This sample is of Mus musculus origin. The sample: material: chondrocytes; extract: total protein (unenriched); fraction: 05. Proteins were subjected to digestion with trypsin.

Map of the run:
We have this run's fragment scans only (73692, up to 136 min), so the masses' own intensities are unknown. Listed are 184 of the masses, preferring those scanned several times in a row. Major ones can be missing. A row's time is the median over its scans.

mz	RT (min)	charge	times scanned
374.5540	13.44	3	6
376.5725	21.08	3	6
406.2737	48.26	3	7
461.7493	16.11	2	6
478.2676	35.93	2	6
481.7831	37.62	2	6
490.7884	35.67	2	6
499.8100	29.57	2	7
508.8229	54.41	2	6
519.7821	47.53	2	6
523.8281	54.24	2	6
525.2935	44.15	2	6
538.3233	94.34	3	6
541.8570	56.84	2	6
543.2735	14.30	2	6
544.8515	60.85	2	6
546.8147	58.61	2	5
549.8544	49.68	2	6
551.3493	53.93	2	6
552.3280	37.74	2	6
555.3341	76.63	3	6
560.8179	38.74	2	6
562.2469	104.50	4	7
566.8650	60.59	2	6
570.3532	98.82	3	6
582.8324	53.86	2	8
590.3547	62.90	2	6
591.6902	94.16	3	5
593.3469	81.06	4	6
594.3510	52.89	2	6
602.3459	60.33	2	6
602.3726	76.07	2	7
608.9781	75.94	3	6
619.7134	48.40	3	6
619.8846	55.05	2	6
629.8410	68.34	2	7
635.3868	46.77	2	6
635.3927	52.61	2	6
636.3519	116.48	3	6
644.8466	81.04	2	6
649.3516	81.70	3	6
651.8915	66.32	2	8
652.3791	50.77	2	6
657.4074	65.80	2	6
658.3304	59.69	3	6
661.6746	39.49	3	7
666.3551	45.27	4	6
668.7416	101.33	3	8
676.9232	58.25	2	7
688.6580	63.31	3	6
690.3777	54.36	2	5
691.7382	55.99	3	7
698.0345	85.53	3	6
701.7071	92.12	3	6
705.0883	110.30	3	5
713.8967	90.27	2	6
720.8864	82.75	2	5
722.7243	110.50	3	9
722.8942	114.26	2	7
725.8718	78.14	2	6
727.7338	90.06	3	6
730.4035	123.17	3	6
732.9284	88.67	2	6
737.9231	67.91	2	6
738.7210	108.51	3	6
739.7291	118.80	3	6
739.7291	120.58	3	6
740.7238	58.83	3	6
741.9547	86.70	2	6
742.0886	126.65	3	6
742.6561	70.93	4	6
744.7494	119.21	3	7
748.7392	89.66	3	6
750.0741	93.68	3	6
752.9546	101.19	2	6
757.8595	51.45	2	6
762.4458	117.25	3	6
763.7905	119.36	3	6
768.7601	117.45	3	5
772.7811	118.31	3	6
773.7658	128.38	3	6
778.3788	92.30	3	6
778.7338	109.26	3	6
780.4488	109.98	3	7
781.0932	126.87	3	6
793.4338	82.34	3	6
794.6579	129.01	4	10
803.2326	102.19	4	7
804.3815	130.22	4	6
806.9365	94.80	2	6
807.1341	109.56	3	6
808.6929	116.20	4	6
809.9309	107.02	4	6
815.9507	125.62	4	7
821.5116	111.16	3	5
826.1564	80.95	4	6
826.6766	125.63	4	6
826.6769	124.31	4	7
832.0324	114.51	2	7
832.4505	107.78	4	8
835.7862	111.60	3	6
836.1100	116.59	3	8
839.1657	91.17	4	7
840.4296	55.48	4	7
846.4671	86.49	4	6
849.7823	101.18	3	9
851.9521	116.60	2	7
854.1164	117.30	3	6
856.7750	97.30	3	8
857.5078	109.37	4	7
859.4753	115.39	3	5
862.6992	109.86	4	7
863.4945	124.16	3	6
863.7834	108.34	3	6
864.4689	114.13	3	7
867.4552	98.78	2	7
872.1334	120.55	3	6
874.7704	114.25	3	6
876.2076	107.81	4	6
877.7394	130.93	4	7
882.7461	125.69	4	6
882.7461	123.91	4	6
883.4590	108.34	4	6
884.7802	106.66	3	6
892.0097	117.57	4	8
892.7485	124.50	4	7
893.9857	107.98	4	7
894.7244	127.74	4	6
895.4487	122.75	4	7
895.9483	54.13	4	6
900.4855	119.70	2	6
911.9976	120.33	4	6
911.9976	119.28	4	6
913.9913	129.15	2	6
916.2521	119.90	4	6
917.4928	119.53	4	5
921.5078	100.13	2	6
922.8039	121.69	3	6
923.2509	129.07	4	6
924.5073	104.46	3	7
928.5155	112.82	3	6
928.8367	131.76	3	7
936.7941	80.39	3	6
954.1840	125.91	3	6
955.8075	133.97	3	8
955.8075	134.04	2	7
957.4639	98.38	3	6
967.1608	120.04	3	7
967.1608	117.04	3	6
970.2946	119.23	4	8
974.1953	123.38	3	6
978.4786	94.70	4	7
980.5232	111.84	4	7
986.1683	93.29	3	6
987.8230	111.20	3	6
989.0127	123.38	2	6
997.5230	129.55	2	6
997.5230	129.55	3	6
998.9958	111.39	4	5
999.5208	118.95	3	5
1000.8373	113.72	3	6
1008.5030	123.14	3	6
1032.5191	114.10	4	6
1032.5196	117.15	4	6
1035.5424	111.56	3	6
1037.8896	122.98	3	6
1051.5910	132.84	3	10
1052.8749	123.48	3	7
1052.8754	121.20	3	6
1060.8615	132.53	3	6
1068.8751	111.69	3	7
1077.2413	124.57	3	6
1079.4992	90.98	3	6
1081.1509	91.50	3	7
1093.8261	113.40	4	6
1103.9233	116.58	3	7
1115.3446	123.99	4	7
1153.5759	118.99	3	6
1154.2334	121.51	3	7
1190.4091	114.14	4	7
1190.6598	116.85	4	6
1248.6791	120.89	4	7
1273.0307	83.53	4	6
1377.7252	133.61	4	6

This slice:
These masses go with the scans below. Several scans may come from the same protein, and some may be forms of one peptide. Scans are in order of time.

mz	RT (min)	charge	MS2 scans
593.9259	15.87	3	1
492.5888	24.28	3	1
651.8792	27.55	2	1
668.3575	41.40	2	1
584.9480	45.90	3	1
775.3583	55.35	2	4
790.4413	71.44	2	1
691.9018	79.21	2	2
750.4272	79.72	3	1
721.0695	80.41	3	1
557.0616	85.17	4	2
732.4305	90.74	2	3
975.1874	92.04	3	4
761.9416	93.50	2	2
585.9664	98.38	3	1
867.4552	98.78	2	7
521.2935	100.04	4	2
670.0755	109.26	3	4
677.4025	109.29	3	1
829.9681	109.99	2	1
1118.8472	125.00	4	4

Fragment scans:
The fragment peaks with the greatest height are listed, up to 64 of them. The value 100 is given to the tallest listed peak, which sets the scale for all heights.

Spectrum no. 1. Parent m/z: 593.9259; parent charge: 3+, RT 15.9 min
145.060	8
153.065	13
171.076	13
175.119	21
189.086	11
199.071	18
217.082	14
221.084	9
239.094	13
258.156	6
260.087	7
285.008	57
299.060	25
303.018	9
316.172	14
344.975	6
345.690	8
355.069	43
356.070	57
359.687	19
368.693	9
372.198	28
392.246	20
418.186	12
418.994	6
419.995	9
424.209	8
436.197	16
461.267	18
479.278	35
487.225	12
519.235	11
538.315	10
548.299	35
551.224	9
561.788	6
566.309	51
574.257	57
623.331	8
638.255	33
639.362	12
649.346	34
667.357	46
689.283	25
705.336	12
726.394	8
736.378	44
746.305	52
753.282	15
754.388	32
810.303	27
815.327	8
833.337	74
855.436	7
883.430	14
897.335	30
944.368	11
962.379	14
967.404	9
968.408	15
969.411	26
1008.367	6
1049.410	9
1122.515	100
Peptide: (tmtpro)-SSSTSESGDSDNM(ox)R
How sure: almost certain, 99%
Runners-up: none
Protein: Ankyrin repeat domain-containing protein 17 (Ankrd17, Q99NH0)
Ion assignments:
153.065  y2-NH3++
175.119  y1
258.156  y2-CH4SO
260.087  SGD internal
372.198  y3-CH4SO
392.246  b1
418.186  y3-H2O
436.197  y3
461.267  b2-H2O
479.278  b2
487.225  y4-CH4SO
538.315  a3
548.299  b3-H2O
551.224  y4
566.309  b3
574.257  y5-CH4SO
638.255  y5
639.362  a4
649.346  b4-H2O
667.357  b4
689.283  y6-CH4SO
726.394  a5
736.378  b5-H2O
746.305  y7-CH4SO
753.282  y6
754.388  b5
810.303  y7
833.337  y8-CH4SO
855.436  a6
883.430  b6
897.335  y8
962.379  y9-CH4SO
1008.367  y9-H2O
1049.410  y10-CH4SO

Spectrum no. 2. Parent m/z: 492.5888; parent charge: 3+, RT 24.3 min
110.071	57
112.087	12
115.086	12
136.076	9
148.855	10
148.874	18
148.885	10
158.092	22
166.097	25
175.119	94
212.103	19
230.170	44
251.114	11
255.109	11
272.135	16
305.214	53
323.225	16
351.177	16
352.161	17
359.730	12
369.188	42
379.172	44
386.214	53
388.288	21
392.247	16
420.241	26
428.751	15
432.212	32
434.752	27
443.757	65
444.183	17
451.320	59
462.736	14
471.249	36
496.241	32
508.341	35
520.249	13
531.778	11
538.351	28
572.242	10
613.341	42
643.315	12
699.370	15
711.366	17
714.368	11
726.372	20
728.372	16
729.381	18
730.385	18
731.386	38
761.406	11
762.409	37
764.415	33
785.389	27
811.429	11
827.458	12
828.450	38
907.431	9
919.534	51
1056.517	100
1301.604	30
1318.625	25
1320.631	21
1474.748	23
Peptide: (tmtpro)-N(deam)DRGDQVPNR
How sure: almost certain, 99%
Runners-up: none
Protein: Cell division cycle and apoptosis regulator protein 1 (Ccar1, Q8CH18)
Ion assignments:
112.087  R-NH3 immonium
158.092  y1-NH3
175.119  y1
272.135  y2-NH3
305.214  whole tag
369.188  y3-NH3
386.214  y3
392.247  a1
420.241  b1
432.212  b5++
444.183  DRGD internal
462.736  y8-NH3++
471.249  y8++
496.241  b6++
520.249  y9-NH3++
613.341  y5
728.372  y6
730.385  b4-H2O
785.389  y7
1056.517  y9

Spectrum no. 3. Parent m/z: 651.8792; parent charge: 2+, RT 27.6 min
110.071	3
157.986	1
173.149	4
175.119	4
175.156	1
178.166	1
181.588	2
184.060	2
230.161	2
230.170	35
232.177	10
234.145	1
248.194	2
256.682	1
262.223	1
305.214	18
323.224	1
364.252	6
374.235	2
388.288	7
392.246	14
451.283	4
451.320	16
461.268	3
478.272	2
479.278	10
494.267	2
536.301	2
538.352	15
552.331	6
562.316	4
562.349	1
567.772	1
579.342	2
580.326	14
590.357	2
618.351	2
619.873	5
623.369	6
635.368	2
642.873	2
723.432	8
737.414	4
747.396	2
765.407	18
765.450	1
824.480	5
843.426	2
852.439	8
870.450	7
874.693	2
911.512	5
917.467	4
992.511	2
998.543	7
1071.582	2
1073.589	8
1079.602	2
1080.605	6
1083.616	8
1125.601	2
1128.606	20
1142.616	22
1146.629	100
Peptide: (tmtpro)-SSTANSK(tmtpro)
How sure: almost certain, 99%
Runners-up: none
Protein: Ankyrin repeat domain-containing protein 17 (Ankrd17, Q99NH0)
Ion assignments:
305.214  whole tag
364.252  a1
392.246  b1
451.283  a2
451.320  y1
461.268  b2-H2O
479.278  b2
538.352  y2
552.331  a3
562.316  b3-H2O
580.326  b3
635.368  y3-NH3
642.873  prec-H2O++
723.432  y4
737.414  a5
747.396  b5-H2O
765.407  b5
824.480  y5
852.439  b6
911.512  y6

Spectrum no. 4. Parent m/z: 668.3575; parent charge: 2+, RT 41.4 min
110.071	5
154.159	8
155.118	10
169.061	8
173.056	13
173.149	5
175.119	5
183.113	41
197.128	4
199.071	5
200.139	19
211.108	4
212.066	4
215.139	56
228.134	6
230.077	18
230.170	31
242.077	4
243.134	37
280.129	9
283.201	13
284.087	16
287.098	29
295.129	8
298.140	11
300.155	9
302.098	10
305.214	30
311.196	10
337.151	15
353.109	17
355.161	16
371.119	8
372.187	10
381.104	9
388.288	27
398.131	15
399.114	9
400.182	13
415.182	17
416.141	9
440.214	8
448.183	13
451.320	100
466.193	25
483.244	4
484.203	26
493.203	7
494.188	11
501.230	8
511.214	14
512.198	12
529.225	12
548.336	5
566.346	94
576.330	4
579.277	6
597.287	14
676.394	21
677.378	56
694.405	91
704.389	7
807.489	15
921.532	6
Peptide: LEGDNIQDK(tmtpro)
How sure: almost certain, 99%
Runners-up: none
Protein: Staphylococcal nuclease domain-containing protein 1 (Snd1, Q78PY7)
Ion assignments:
173.056  GD internal
200.139  NI-CO internal
215.139  a2
228.134  NI internal
230.077  DN internal
243.134  b2
284.087  EGD-H2O internal
287.098  GDN internal
300.155  b3
302.098  EGD internal
305.214  whole tag
400.182  GDNI internal
415.182  b4
416.141  EGDN internal
451.320  y1
501.230  a5
511.214  b5-H2O
512.198  b5-NH3
529.225  b5
548.336  y2-H2O
566.346  y2
676.394  y3-H2O
677.378  y3-NH3
694.405  y3
807.489  y4
921.532  y5

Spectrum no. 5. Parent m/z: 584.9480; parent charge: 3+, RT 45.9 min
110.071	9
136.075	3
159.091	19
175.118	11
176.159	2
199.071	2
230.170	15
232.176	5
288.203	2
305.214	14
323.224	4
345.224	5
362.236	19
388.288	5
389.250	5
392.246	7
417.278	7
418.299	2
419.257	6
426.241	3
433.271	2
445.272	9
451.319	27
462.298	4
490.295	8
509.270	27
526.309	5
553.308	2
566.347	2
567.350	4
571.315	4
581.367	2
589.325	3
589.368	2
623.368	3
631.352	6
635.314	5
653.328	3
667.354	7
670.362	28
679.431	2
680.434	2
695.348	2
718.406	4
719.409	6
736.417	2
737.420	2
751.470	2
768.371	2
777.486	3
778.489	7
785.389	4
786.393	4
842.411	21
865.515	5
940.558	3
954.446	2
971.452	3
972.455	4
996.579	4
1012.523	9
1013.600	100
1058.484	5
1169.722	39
Peptide: (tmtpro)-GM(ox)WSEGN(deam)GSHTIR
How sure: almost certain, 99%
Runners-up: none
Protein: Staphylococcal nuclease domain-containing protein 1 (Snd1, Q78PY7)
Ion assignments:
110.071  H immonium
159.091  W immonium
175.118  y1
288.203  y2
305.214  whole tag
362.236  b1
389.250  y3
445.272  b2-CH4SO
509.270  b2
526.309  y4
631.352  b3-CH4SO
667.354  a3
670.362  y6
695.348  b3
785.389  y7
842.411  y8
971.452  y9
1058.484  y10

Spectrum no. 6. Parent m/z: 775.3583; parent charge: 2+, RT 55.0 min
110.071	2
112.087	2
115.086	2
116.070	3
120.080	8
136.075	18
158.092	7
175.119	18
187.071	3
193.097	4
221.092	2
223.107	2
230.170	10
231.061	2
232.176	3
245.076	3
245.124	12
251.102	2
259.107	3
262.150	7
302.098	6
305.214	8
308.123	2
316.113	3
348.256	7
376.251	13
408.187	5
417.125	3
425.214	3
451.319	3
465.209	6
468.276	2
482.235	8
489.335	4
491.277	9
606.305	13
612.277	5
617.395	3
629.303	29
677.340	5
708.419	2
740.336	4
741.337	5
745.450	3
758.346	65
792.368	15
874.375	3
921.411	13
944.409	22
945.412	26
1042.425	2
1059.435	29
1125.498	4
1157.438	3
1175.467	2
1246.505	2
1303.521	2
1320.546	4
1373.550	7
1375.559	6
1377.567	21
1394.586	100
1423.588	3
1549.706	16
Peptide: (tmtpro)-ADDADEFGYSR
How sure: almost certain, 99%
Runners-up: none
Protein: Staphylococcal nuclease domain-containing protein 1 (Snd1, Q78PY7)
Ion assignments:
112.087  R-NH3 immonium
120.080  F immonium
136.075  Y immonium
158.092  y1-NH3
175.119  y1
187.071  DA internal
193.097  GY-CO internal
221.092  GY internal
223.107  YS-CO internal
231.061  DD internal
245.076  DE internal
245.124  y2-NH3
251.102  YS internal
262.150  y2
302.098  DDA internal
305.214  whole tag
308.123  GYS internal
316.113  ADE internal
348.256  a1
376.251  b1
408.187  y3-NH3
417.125  DDAD internal
425.214  y3
465.209  y4-NH3
482.235  y4
491.277  b2
606.305  b3
612.277  y5-NH3
629.303  y5
677.340  b4
740.336  y6-H2O
758.346  y6
792.368  b5
921.411  b6
944.409  y8
945.412  y8 isotope
1059.435  y9
1125.498  b8
1157.438  y10-NH3
1549.706  prec

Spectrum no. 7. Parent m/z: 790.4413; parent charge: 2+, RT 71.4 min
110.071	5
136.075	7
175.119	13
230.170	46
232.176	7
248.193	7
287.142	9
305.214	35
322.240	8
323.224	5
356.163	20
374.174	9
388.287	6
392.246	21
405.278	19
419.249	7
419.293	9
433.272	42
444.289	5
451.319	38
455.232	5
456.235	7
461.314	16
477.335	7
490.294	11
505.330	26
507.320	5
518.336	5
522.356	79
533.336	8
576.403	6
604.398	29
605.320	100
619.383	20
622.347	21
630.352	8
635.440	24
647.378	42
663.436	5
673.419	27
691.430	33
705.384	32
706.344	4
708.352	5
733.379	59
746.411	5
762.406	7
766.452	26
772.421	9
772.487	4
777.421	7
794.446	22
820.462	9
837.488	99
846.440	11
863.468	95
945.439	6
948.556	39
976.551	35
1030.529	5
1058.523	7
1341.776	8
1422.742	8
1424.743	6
Peptide: (tmtpro)-RGEFC(triox)IAK(tmtpro)
How sure: highly likely, 90%
Runners-up: none
Protein: Staphylococcal nuclease domain-containing protein 1 (Snd1, Q78PY7)
Ion assignments:
305.214  whole tag
451.319  y1
461.314  b1
505.330  y2-NH3
518.336  b2
522.356  y2
619.383  a3
630.352  b3-NH3
635.440  y3
647.378  b3
766.452  a4
777.421  b4-NH3
794.446  b4
945.439  b5
1030.529  a6
1058.523  b6

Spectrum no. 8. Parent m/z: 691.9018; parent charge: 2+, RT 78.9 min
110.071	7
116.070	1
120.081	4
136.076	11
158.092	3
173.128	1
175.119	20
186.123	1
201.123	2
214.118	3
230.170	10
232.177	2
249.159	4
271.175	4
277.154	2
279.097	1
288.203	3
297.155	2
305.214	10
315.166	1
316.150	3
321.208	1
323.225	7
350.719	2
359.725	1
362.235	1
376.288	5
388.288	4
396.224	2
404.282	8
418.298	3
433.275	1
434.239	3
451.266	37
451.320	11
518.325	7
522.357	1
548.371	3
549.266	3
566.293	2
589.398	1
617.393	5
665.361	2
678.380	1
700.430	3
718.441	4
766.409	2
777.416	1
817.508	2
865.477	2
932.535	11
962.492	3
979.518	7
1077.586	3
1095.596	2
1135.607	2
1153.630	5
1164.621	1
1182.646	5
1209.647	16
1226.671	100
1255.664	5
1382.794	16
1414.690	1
Peptide: (tmtpro)-VNVTVDYIR
How sure: almost certain, 99%
Runners-up: none
Protein: Staphylococcal nuclease domain-containing protein 1 (Snd1, Q78PY7)
Ion assignments:
136.076  Y immonium
158.092  y1-NH3
175.119  y1
271.175  y2-NH3
288.203  y2
297.155  NVT-H2O internal
305.214  whole tag
315.166  NVT internal
316.150  TVD internal
376.288  a1
404.282  b1
434.239  y3-NH3
451.266  y3
518.325  b2
549.266  y4-NH3
566.293  y4
589.398  a3
617.393  b3
665.361  y5
700.430  b4-H2O
718.441  b4
766.409  y6
817.508  b5
865.477  y7
932.535  b6
962.492  y8-NH3
979.518  y8
1077.586  b7-H2O
1095.596  b7
1382.794  prec

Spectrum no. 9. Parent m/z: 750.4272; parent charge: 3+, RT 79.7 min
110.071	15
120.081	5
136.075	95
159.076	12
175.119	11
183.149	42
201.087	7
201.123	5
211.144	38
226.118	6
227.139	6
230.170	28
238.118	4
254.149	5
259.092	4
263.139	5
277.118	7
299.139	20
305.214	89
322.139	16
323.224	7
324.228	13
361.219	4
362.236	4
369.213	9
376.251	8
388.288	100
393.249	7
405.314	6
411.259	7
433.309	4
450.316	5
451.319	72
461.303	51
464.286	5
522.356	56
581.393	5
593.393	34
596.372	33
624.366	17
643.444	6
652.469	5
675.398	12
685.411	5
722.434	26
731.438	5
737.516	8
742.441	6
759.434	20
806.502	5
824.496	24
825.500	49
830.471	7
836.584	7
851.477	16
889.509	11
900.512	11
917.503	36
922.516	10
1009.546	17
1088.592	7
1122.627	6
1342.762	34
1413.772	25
Peptide: SAYYK(tmtpro)PLLSAEEAAK(tmtpro)
How sure: almost certain, 99%
Runners-up: none
Protein: Staphylococcal nuclease domain-containing protein 1 (Snd1, Q78PY7)
Ion assignments:
136.075  Y immonium
159.076  b2
305.214  whole tag
322.139  b3
324.228  PLL internal
411.259  PLLS internal
433.309  y1-H2O
451.319  y1
522.356  y2
593.393  y3
643.444  K(tmtpro)PL internal
722.434  y4
759.434  YYK(tmtpro) internal
830.471  AYYK(tmtpro) internal
851.477  y5
889.509  a5
917.503  b5
922.516  y6
1009.546  y7
1122.627  y8

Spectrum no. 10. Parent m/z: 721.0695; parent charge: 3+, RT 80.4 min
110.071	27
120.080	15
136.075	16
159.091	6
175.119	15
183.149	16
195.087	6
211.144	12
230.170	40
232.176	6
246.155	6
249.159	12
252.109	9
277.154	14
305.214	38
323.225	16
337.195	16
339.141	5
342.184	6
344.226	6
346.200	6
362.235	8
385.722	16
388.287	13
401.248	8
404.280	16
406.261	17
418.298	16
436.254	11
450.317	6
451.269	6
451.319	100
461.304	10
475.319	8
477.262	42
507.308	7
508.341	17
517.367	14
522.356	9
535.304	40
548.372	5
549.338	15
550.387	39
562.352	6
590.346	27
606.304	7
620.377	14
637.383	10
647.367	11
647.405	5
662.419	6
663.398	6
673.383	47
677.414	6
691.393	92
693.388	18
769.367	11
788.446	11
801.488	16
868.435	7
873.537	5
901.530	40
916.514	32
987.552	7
Peptide: (tmtpro)-GDITPLMAAAN(deam)GGHVK(tmtpro)
How sure: almost certain, 99%
Runners-up: none
Protein: Ankyrin repeat domain-containing protein 17 (Ankrd17, Q99NH0)
Ion assignments:
110.071  H immonium
183.149  PL-CO internal
195.087  GH internal
211.144  PL internal
252.109  GGH internal
305.214  whole tag
342.184  PLM internal
344.226  y3++
362.235  b1
401.248  y5++
451.319  y1
477.262  b2
550.387  y2
562.352  a3
590.346  b3
663.398  a4
673.383  b4-H2O
691.393  b4
788.446  b5
801.488  y5
873.537  a6
901.530  b6
916.514  y6
987.552  y7

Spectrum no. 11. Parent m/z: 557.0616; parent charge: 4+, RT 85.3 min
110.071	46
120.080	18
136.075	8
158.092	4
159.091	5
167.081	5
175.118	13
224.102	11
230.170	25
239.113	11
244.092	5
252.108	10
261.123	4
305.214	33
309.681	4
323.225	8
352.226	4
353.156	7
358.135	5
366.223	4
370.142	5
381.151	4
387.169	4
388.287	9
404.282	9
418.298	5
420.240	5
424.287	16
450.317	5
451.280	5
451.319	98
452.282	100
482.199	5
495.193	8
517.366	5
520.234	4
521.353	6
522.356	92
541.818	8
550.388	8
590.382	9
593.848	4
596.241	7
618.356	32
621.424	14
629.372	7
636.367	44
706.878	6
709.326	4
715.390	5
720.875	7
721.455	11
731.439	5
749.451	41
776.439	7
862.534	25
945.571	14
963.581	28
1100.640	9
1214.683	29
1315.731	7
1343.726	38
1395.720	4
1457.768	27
Peptide: (tmtpro)-FPSLLTHNENM(ox)VAK(tmtpro)
How sure: almost certain, 99%
Runners-up: none
Protein: Large ribosomal subunit protein uL1 (Rpl10a, P53026)
Ion assignments:
110.071  H immonium
120.080  F immonium
239.113  TH internal
244.092  NE internal
252.108  HN internal
305.214  whole tag
353.156  THN internal
358.135  NEN internal
381.151  HNE internal
424.287  a1
451.319  y1
452.282  b1
482.199  THNE internal
495.193  HNEN internal
522.356  y2
541.818  b7-H2O++
618.356  b3-H2O
621.424  y3
636.367  b3
720.875  b10-NH3++
721.455  a4
731.439  b4-H2O
749.451  b4
862.534  b5
945.571  b6-H2O
963.581  b6
1100.640  b7
1214.683  b8
1315.731  a9
1343.726  b9
1457.768  b10

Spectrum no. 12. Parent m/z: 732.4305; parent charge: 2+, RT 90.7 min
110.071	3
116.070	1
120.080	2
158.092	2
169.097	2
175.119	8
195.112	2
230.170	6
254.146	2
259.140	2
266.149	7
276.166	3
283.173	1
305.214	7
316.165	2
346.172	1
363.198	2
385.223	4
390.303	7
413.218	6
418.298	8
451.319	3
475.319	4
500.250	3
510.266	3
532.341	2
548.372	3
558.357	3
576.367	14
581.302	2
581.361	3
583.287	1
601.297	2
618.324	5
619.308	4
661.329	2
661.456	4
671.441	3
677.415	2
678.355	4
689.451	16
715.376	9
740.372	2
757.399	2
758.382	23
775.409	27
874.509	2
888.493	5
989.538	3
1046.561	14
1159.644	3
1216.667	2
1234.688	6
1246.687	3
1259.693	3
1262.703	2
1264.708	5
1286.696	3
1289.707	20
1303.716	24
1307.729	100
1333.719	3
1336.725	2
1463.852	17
Peptide: (tmtpro)-LGTLPPAFSTR
How sure: almost certain, 99%
Runners-up: none
Protein: Staphylococcal nuclease domain-containing protein 1 (Snd1, Q78PY7)
Ion assignments:
120.080  F immonium
158.092  y1-NH3
175.119  y1
259.140  y2-NH3
266.149  PPA internal
276.166  y2
305.214  whole tag
316.165  PAF internal
346.172  y3-NH3
363.198  y3
390.303  a1
413.218  PPAF internal
418.298  b1
475.319  b2
500.250  PPAFS internal
510.266  y4
548.372  a3
558.357  b3-H2O
576.367  b3
581.302  y5
601.297  PPAFST internal
661.329  y6-NH3
661.456  a4
671.441  b4-H2O
678.355  y6
689.451  b4
757.399  y7-H2O
758.382  y7-NH3
775.409  y7
888.493  y8
989.538  y9
1046.561  y10
1463.852  prec

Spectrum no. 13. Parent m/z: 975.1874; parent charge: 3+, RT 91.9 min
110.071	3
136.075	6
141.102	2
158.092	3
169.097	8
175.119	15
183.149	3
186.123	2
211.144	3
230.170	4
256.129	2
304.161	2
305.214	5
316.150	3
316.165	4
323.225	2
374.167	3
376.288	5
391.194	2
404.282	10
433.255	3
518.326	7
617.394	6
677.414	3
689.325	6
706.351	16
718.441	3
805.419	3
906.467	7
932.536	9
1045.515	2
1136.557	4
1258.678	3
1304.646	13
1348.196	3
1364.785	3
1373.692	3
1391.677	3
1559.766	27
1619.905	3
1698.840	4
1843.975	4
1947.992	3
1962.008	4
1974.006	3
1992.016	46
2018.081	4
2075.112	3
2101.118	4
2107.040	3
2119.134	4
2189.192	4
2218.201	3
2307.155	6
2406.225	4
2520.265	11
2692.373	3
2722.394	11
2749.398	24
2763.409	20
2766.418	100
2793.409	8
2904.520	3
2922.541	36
Against scan 8, this peptide measures about 1540.75 Da heavier. The peaks in common include scan 8's b1, b2, b3, b4, b6 and y1. Moved by the same mass: scan 8's y3 to 1992.016 (y18 here), y4 to 2107.040 (y19 here), y6 to 2307.155 (y21 here), y7 to 2406.225 (y22 here), y8 to 2520.265 (y23 here).
Peptide: (tmtpro)-VNVTVDYIRPASPATETVPAFSER
How sure: almost certain, 99%
Runners-up: none
Protein: Staphylococcal nuclease domain-containing protein 1 (Snd1, Q78PY7)
Ion assignments:
136.075  Y immonium
141.102  PA-CO internal
158.092  y1-NH3
169.097  PA internal
175.119  y1
256.129  PAS internal
304.161  y2
305.214  whole tag
316.150  TVD internal
316.165  PAF internal
374.167  y3-NH3
376.288  a1
391.194  y3
404.282  b1
433.255  YIR internal
518.326  b2
617.394  b3
689.325  y6-NH3
706.351  y6
718.441  b4
805.419  y7
906.467  y8
932.536  b6
1045.515  y19-NH3++
1136.557  y10
1258.678  b21-NH3++
1304.646  y12
1364.785  b9
1391.677  y13
1559.766  y15
1619.905  b12
1698.840  y16-NH3
1974.006  y18-H2O
1992.016  y18
2018.081  b16
2101.118  b17-H2O
2107.040  y19
2119.134  b17
2218.201  b18
2307.155  y21
2406.225  y22
2520.265  y23

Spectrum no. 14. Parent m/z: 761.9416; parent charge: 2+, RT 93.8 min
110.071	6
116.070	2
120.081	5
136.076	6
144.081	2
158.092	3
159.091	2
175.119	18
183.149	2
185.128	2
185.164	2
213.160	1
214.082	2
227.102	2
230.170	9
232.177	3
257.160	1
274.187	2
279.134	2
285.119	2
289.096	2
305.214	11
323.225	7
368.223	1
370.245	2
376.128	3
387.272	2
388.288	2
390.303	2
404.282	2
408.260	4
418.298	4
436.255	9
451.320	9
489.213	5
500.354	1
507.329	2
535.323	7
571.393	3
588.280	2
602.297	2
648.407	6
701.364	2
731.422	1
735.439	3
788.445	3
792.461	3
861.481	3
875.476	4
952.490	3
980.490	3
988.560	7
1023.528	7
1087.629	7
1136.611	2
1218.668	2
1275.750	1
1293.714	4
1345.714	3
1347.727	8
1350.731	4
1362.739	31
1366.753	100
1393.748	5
Peptide: (tmtpro)-MVLSGC(cam)AIIVR
How sure: almost certain, 99%
Runners-up: none
Protein: Staphylococcal nuclease domain-containing protein 1 (Snd1, Q78PY7)
Ion assignments:
158.092  y1-NH3
175.119  y1
257.160  y2-NH3
274.187  y2
289.096  GC(cam)A internal
305.214  whole tag
370.245  y3-NH3
376.128  SGC(cam)A internal
387.272  y3
408.260  a1
436.255  b1
500.354  y4
507.329  a2
535.323  b2
571.393  y5
648.407  b3
731.422  y6
735.439  b4
788.445  y7
792.461  b5
875.476  y8
952.490  b6
988.560  y9
1023.528  b7
1087.629  y10
1136.611  b8

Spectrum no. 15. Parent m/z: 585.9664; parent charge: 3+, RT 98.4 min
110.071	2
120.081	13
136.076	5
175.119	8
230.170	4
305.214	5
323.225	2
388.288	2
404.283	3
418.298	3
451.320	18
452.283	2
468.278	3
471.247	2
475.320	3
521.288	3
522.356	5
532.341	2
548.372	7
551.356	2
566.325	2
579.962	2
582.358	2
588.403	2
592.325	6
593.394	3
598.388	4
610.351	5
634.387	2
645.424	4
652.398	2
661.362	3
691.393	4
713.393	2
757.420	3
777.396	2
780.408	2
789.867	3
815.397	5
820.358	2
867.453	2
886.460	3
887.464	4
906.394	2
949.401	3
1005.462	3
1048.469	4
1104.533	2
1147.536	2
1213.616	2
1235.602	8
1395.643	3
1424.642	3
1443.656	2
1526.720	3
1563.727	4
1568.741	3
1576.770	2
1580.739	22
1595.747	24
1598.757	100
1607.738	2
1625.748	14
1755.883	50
Peptide: (tmtpro)-SEAVVEYVFSGSR with a sodium ion in place of a proton (+21.982 Da); the site is not settled
How sure: more likely than not, 75%
Runners-up: other (less likely, 25%)
Protein: Staphylococcal nuclease domain-containing protein 1 (Snd1, Q78PY7), if the peptide is right
Ion assignments:
120.081  F immonium
136.076  Y immonium
175.119  y1
305.214  whole tag
521.288  b2
579.962  prec-H2O+++
592.325  b3
691.393  b4
815.397  y7
949.401  y8-NH3
1048.469  y9-NH3
1147.536  y10-NH3
1235.602  y11
1755.883  prec

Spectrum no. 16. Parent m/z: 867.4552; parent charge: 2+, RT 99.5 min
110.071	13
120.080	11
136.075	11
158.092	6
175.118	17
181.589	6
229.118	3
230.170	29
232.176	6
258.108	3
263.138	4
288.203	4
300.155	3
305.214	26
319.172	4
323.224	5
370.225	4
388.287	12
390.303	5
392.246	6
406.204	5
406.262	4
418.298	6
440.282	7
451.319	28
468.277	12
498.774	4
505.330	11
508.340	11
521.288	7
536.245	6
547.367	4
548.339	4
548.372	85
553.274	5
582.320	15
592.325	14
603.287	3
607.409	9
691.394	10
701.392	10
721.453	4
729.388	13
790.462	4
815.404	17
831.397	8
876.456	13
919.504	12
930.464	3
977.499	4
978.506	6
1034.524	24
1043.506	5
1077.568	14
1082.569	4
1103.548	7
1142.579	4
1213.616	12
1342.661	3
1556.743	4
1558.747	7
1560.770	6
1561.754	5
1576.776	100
Peptide: (tmtpro)-SEAVVEYVFSGSR
How sure: almost certain, 99%
Runners-up: none
Protein: Staphylococcal nuclease domain-containing protein 1 (Snd1, Q78PY7)
Ion assignments:
120.080  F immonium
136.075  Y immonium
158.092  y1-NH3
175.118  y1
300.155  EAV internal
305.214  whole tag
319.172  y3
392.246  b1
406.204  y4
521.288  b2
536.245  y5-NH3
553.274  y5
592.325  b3
691.394  b4
790.462  b5
815.404  y7
919.504  b6
1043.506  y9
1082.569  b7
1142.579  y10
1213.616  y11
1342.661  y12

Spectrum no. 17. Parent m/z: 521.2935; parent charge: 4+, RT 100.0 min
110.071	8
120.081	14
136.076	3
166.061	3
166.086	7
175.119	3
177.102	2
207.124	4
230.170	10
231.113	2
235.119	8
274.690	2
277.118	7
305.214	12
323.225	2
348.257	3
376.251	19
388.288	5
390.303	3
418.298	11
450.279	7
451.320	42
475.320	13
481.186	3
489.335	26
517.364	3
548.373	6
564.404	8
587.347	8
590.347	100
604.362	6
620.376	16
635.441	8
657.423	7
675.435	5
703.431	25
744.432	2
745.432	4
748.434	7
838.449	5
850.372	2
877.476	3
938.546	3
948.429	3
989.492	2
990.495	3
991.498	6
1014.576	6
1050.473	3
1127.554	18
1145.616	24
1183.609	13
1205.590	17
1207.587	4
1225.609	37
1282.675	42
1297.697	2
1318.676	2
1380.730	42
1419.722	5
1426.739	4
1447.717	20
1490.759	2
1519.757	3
Peptide: (tmtpro)-AVDIPHMDIEALK(tmtpro), carrying a sodium ion in place of a proton (+21.982 Da) at an undetermined site
How sure: highly likely, 90%
Runners-up: none
Protein: Large ribosomal subunit protein uL1 (Rpl10a, P53026)
Ion assignments:
110.071  H immonium
207.124  PH-CO internal
235.119  PH internal
305.214  whole tag
348.257  a1
376.251  b1
451.320  y1
475.320  b2
564.404  y2
590.347  b3
635.441  y3
675.435  a4
703.431  b4
1014.576  y6
1145.616  y7
1205.590  b8
1282.675  y8
1318.676  b9
1419.722  a10
1447.717  b10

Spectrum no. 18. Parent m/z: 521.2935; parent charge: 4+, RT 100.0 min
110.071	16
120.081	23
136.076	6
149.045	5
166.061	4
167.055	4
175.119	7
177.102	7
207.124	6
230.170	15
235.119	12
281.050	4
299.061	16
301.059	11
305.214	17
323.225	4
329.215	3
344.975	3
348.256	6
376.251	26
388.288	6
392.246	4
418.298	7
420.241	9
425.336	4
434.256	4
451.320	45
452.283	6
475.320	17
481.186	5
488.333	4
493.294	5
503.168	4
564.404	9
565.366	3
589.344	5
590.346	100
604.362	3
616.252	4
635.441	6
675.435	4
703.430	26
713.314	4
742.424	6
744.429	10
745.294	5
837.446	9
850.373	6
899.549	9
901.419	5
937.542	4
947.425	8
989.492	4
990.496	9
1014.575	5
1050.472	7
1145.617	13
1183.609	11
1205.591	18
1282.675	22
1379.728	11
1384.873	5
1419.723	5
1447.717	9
Same precursor as scan 17 and at about the same time. Recurring here: scan 17's b8, b10, y1, y2, y3, y6, y7 and y8.
Peptide: (tmtpro)-AVDIPHMDIEALK(tmtpro) + a sodium ion in place of a proton (+21.982 Da) (site open)
How sure: highly likely, 90%
Runners-up: none
Protein: Large ribosomal subunit protein uL1 (Rpl10a, P53026)
Ion assignments:
110.071  H immonium
207.124  PH-CO internal
235.119  PH internal
305.214  whole tag
348.256  a1
376.251  b1
451.320  y1
475.320  b2
503.168  PHMD(na) internal
564.404  y2
590.346  b3
616.252  PHMD(na)I internal
635.441  y3
675.435  a4
703.430  b4
745.294  PHMD(na)IE internal
937.542  b6
1014.575  y6
1145.617  y7
1205.591  b8
1282.675  y8
1379.728  y9
1419.723  a10
1447.717  b10

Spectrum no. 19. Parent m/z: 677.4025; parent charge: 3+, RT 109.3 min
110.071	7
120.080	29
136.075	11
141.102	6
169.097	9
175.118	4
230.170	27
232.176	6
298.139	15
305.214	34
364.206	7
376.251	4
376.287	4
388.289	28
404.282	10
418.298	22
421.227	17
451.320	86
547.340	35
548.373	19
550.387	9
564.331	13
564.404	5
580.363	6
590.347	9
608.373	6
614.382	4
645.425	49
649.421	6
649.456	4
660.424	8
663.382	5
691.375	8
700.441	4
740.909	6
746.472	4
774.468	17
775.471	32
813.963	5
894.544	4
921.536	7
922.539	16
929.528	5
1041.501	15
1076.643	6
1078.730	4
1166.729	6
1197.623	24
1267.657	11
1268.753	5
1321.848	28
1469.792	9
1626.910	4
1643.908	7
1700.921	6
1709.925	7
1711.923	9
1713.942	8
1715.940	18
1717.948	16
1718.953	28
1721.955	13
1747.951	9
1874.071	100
Peptide: (tmtpro)-VMQVLNADAIVVK(tmtpro) plus a sodium ion in place of a proton (+21.982 Da), site not determined
How sure: highly likely, 90%
Runners-up: none
Protein: Staphylococcal nuclease domain-containing protein 1 (Snd1, Q78PY7)
Ion assignments:
305.214  whole tag
376.287  a1
404.282  b1
451.320  y1
550.387  y2
649.456  y3
663.382  b3
813.963  y12++
1197.623  b8
1268.753  y9
1626.910  y12

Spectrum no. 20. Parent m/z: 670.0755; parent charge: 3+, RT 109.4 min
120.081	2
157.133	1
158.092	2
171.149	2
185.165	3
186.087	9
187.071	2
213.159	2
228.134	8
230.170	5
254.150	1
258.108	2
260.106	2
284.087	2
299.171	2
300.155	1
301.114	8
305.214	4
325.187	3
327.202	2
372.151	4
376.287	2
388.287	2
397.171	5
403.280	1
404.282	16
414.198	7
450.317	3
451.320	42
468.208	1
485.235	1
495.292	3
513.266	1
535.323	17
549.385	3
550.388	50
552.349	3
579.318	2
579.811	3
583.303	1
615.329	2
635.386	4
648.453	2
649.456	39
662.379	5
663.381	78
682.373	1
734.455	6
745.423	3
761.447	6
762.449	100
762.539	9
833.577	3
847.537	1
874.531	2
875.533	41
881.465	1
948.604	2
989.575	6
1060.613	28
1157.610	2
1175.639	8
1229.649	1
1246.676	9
Relative to scan 19, this peptide measures about 21.98 Da lighter. Shared peaks include that scan's b1, b3, y1, y2 and y3. Moved by the same mass: scan 19's b8 to 1175.639.
Peptide: (tmtpro)-VMQVLNADAIVVK(tmtpro)
How sure: almost certain, 99%
Runners-up: none
Protein: Staphylococcal nuclease domain-containing protein 1 (Snd1, Q78PY7)
Ion assignments:
158.092  NA-CO internal
185.165  VL-CO internal
186.087  NA internal
187.071  AD internal
213.159  VL internal
228.134  QV internal
258.108  ADA internal
260.106  MQ internal
299.171  LNA internal
300.155  DAI internal
301.114  NAD internal
305.214  whole tag
327.202  VLN internal
372.151  NADA internal
376.287  a1
404.282  b1
414.198  LNAD internal
451.320  y1
535.323  b2
550.388  y2
635.386  a3
649.456  y3
663.381  b3
734.455  a4
745.423  b4-NH3
762.449  b4
762.539  y4
833.577  y5
847.537  a5
875.533  b5
948.604  y6
989.575  b6
1060.613  b7
1175.639  b8
1229.649  b9-NH3
1246.676  b9

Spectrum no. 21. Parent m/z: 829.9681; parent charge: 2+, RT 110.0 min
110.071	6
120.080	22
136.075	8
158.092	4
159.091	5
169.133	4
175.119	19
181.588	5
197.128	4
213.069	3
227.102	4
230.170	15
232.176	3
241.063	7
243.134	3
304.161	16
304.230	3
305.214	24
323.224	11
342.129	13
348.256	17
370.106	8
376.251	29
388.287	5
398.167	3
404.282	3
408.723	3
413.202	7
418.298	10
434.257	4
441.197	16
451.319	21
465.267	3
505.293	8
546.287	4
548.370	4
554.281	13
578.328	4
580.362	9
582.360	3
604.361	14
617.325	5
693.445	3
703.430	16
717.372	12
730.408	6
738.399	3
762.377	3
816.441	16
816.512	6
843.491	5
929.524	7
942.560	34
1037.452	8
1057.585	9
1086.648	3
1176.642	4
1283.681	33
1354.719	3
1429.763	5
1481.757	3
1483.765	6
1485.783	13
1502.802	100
Peptide: (tmtpro)-APEDVILALEER
How sure: almost certain, 99%
Runners-up: none
Protein: RNA N(6)-adenosine-methyltransferase METTL16 (Mettl16, Q9CQG2)
Ion assignments:
158.092  y1-NH3
175.119  y1
304.161  y2
305.214  whole tag
342.129  PED internal
348.256  a1
376.251  b1
441.197  PEDV internal
546.287  y4
554.281  PEDVI internal
617.325  y5
717.372  b4
730.408  y6
816.441  b5
843.491  y7
929.524  b6
942.560  y8
1057.585  y9
1283.681  y11

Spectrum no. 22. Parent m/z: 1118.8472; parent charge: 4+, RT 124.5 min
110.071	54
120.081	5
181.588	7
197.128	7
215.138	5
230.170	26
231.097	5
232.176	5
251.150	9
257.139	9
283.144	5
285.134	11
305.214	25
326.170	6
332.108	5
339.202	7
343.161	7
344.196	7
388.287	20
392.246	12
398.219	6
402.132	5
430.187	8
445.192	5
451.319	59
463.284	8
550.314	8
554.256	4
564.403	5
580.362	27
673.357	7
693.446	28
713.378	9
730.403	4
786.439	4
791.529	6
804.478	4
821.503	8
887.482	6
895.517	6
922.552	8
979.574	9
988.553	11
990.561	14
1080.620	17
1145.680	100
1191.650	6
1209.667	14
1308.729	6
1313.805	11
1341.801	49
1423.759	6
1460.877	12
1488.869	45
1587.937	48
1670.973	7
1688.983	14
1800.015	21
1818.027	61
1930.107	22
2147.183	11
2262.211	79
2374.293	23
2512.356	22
Peptide: (tmtpro)-SASYK(tmtpro)PVFVTEITDDLHFYVQDVETGTQLEK(tmtpro)
How sure: almost certain, 99%
Runners-up: none
Protein: Staphylococcal nuclease domain-containing protein 1 (Snd1, Q78PY7)
Ion assignments:
110.071  H immonium
120.081  F immonium
197.128  PV internal
215.138  IT internal
231.097  TE internal
251.150  LH internal
257.139  HF-CO internal
285.134  HF internal
305.214  whole tag
332.108  TDD internal
343.161  VQD internal
344.196  PVF internal
392.246  b1
398.219  LHF internal
445.192  ITDD internal
451.319  y1
463.284  b2
550.314  b3
580.362  y2
673.357  PVFVTE internal
693.446  y3
713.378  b4
804.478  y4-NH3
821.503  y4
922.552  y5
979.574  y6
1080.620  y7
1145.680  b5
1191.650  y8-H2O
1209.667  y8
1308.729  y9
1313.805  a7
1341.801  b7
1423.759  y10
1460.877  a8
1488.869  b8
1587.937  b9
1670.973  b10-H2O
1688.983  b10
1800.015  b11-H2O
1818.027  b11
2147.183  b14
2262.211  b15
2512.356  b17

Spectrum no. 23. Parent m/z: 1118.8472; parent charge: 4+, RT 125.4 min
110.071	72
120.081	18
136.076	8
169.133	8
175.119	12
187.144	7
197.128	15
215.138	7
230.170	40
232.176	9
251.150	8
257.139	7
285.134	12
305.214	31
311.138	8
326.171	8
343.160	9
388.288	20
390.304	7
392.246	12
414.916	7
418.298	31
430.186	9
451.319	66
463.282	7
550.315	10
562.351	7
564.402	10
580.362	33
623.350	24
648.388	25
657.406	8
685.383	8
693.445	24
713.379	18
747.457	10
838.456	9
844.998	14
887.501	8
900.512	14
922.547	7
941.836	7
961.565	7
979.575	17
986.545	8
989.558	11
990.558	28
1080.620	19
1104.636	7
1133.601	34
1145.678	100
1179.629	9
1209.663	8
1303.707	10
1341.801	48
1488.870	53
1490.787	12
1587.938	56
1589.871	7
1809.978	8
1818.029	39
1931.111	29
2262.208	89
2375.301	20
Same precursor as scan 22. The peaks in common include scan 22's b15, y1, y2, y3, y5, y6, y7 and y8.
Peptide: (tmtpro)-SASYK(tmtpro)PVFVTEITDDLHFYVQDVETGTQLEK(tmtpro)
How sure: almost certain, 99%
Runners-up: none
Protein: Staphylococcal nuclease domain-containing protein 1 (Snd1, Q78PY7)
Ion assignments:
110.071  H immonium
120.081  F immonium
136.076  Y immonium
169.133  PV-CO internal
187.144  IT-CO internal
197.128  PV internal
215.138  IT internal
251.150  LH internal
257.139  HF-CO internal
285.134  HF internal
305.214  whole tag
311.138  FY internal
343.160  VQD internal
392.246  b1
451.319  y1
463.282  b2
550.315  b3
562.351  y2-H2O
580.362  y2
685.383  a4
693.445  y3
713.379  b4
844.998  b10++
900.512  b11-H2O++
922.547  y5
961.565  y6-H2O
979.575  y6
1080.620  y7
1145.678  b5
1179.629  b16-NH3++
1209.663  y8
1341.801  b7
1488.870  b8
1587.938  b9
1818.029  b11
1931.111  b12
2262.208  b15
2375.301  b16

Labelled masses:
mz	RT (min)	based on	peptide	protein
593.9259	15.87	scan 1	(tmtpro)-SSSTSESGDSDNM(ox)R	Ankrd17
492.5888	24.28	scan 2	(tmtpro)-N(deam)DRGDQVPNR	Ccar1
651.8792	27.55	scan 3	(tmtpro)-SSTANSK(tmtpro)	Ankrd17
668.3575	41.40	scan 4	LEGDNIQDK(tmtpro)	Snd1
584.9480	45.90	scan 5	(tmtpro)-GM(ox)WSEGN(deam)GSHTIR	Snd1
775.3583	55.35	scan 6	(tmtpro)-ADDADEFGYSR	Snd1
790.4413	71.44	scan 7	(tmtpro)-RGEFC(triox)IAK(tmtpro)	Snd1
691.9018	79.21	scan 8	(tmtpro)-VNVTVDYIR	Snd1
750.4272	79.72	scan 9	SAYYK(tmtpro)PLLSAEEAAK(tmtpro)	Snd1
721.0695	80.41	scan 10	(tmtpro)-GDITPLMAAAN(deam)GGHVK(tmtpro)	Ankrd17
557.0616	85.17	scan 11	(tmtpro)-FPSLLTHNENM(ox)VAK(tmtpro)	Rpl10a
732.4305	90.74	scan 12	(tmtpro)-LGTLPPAFSTR	Snd1
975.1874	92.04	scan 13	(tmtpro)-VNVTVDYIRPASPATETVPAFSER	Snd1
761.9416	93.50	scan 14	(tmtpro)-MVLSGC(cam)AIIVR	Snd1
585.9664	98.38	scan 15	(tmtpro)-SEAVVEYVFSGSR plus a sodium ion in place of a proton (+21.982 Da), site not determined (uncertain)	Snd1, if the peptide is right
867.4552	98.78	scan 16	(tmtpro)-SEAVVEYVFSGSR	Snd1
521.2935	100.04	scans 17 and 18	(tmtpro)-AVDIPHMDIEALK(tmtpro) and a sodium ion in place of a proton (+21.982 Da), position not fixed by the fragments	Rpl10a
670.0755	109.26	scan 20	(tmtpro)-VMQVLNADAIVVK(tmtpro)	Snd1
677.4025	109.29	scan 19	(tmtpro)-VMQVLNADAIVVK(tmtpro), carrying a sodium ion in place of a proton (+21.982 Da) at an undetermined site	Snd1
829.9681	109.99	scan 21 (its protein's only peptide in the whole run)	(tmtpro)-APEDVILALEER	Mettl16 (rests on one peptide)
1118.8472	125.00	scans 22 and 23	(tmtpro)-SASYK(tmtpro)PVFVTEITDDLHFYVQDVETGTQLEK(tmtpro)	Snd1

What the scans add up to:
- Scans 1, 3 and 10: 3 peptides of Ankyrin repeat domain-containing protein 17 (Ankrd17, Q99NH0). These scans cover residues 296-311, 1601-1614 and 1807-1813 of its 2603 residues.
- Scans 4, 5, 6, 7, 8, 9, 12, 13, 14, 16, 19, 20, 22 and 23: 12 peptides of Staphylococcal nuclease domain-containing protein 1 (Snd1, Q78PY7). These scans cover residues 26-36, 162-174, 347-359, 378-386, 415-438, 527-539, 637-651, 679-709, 732-739, 777-787 and 900-910 of its 910 residues. Scan 15 may belong here too.
- Scans 11, 17 and 18: 2 peptides of Large ribosomal subunit protein uL1 (Rpl10a, P53026). These scans cover residues 79-91 and 134-147 of its 217 residues.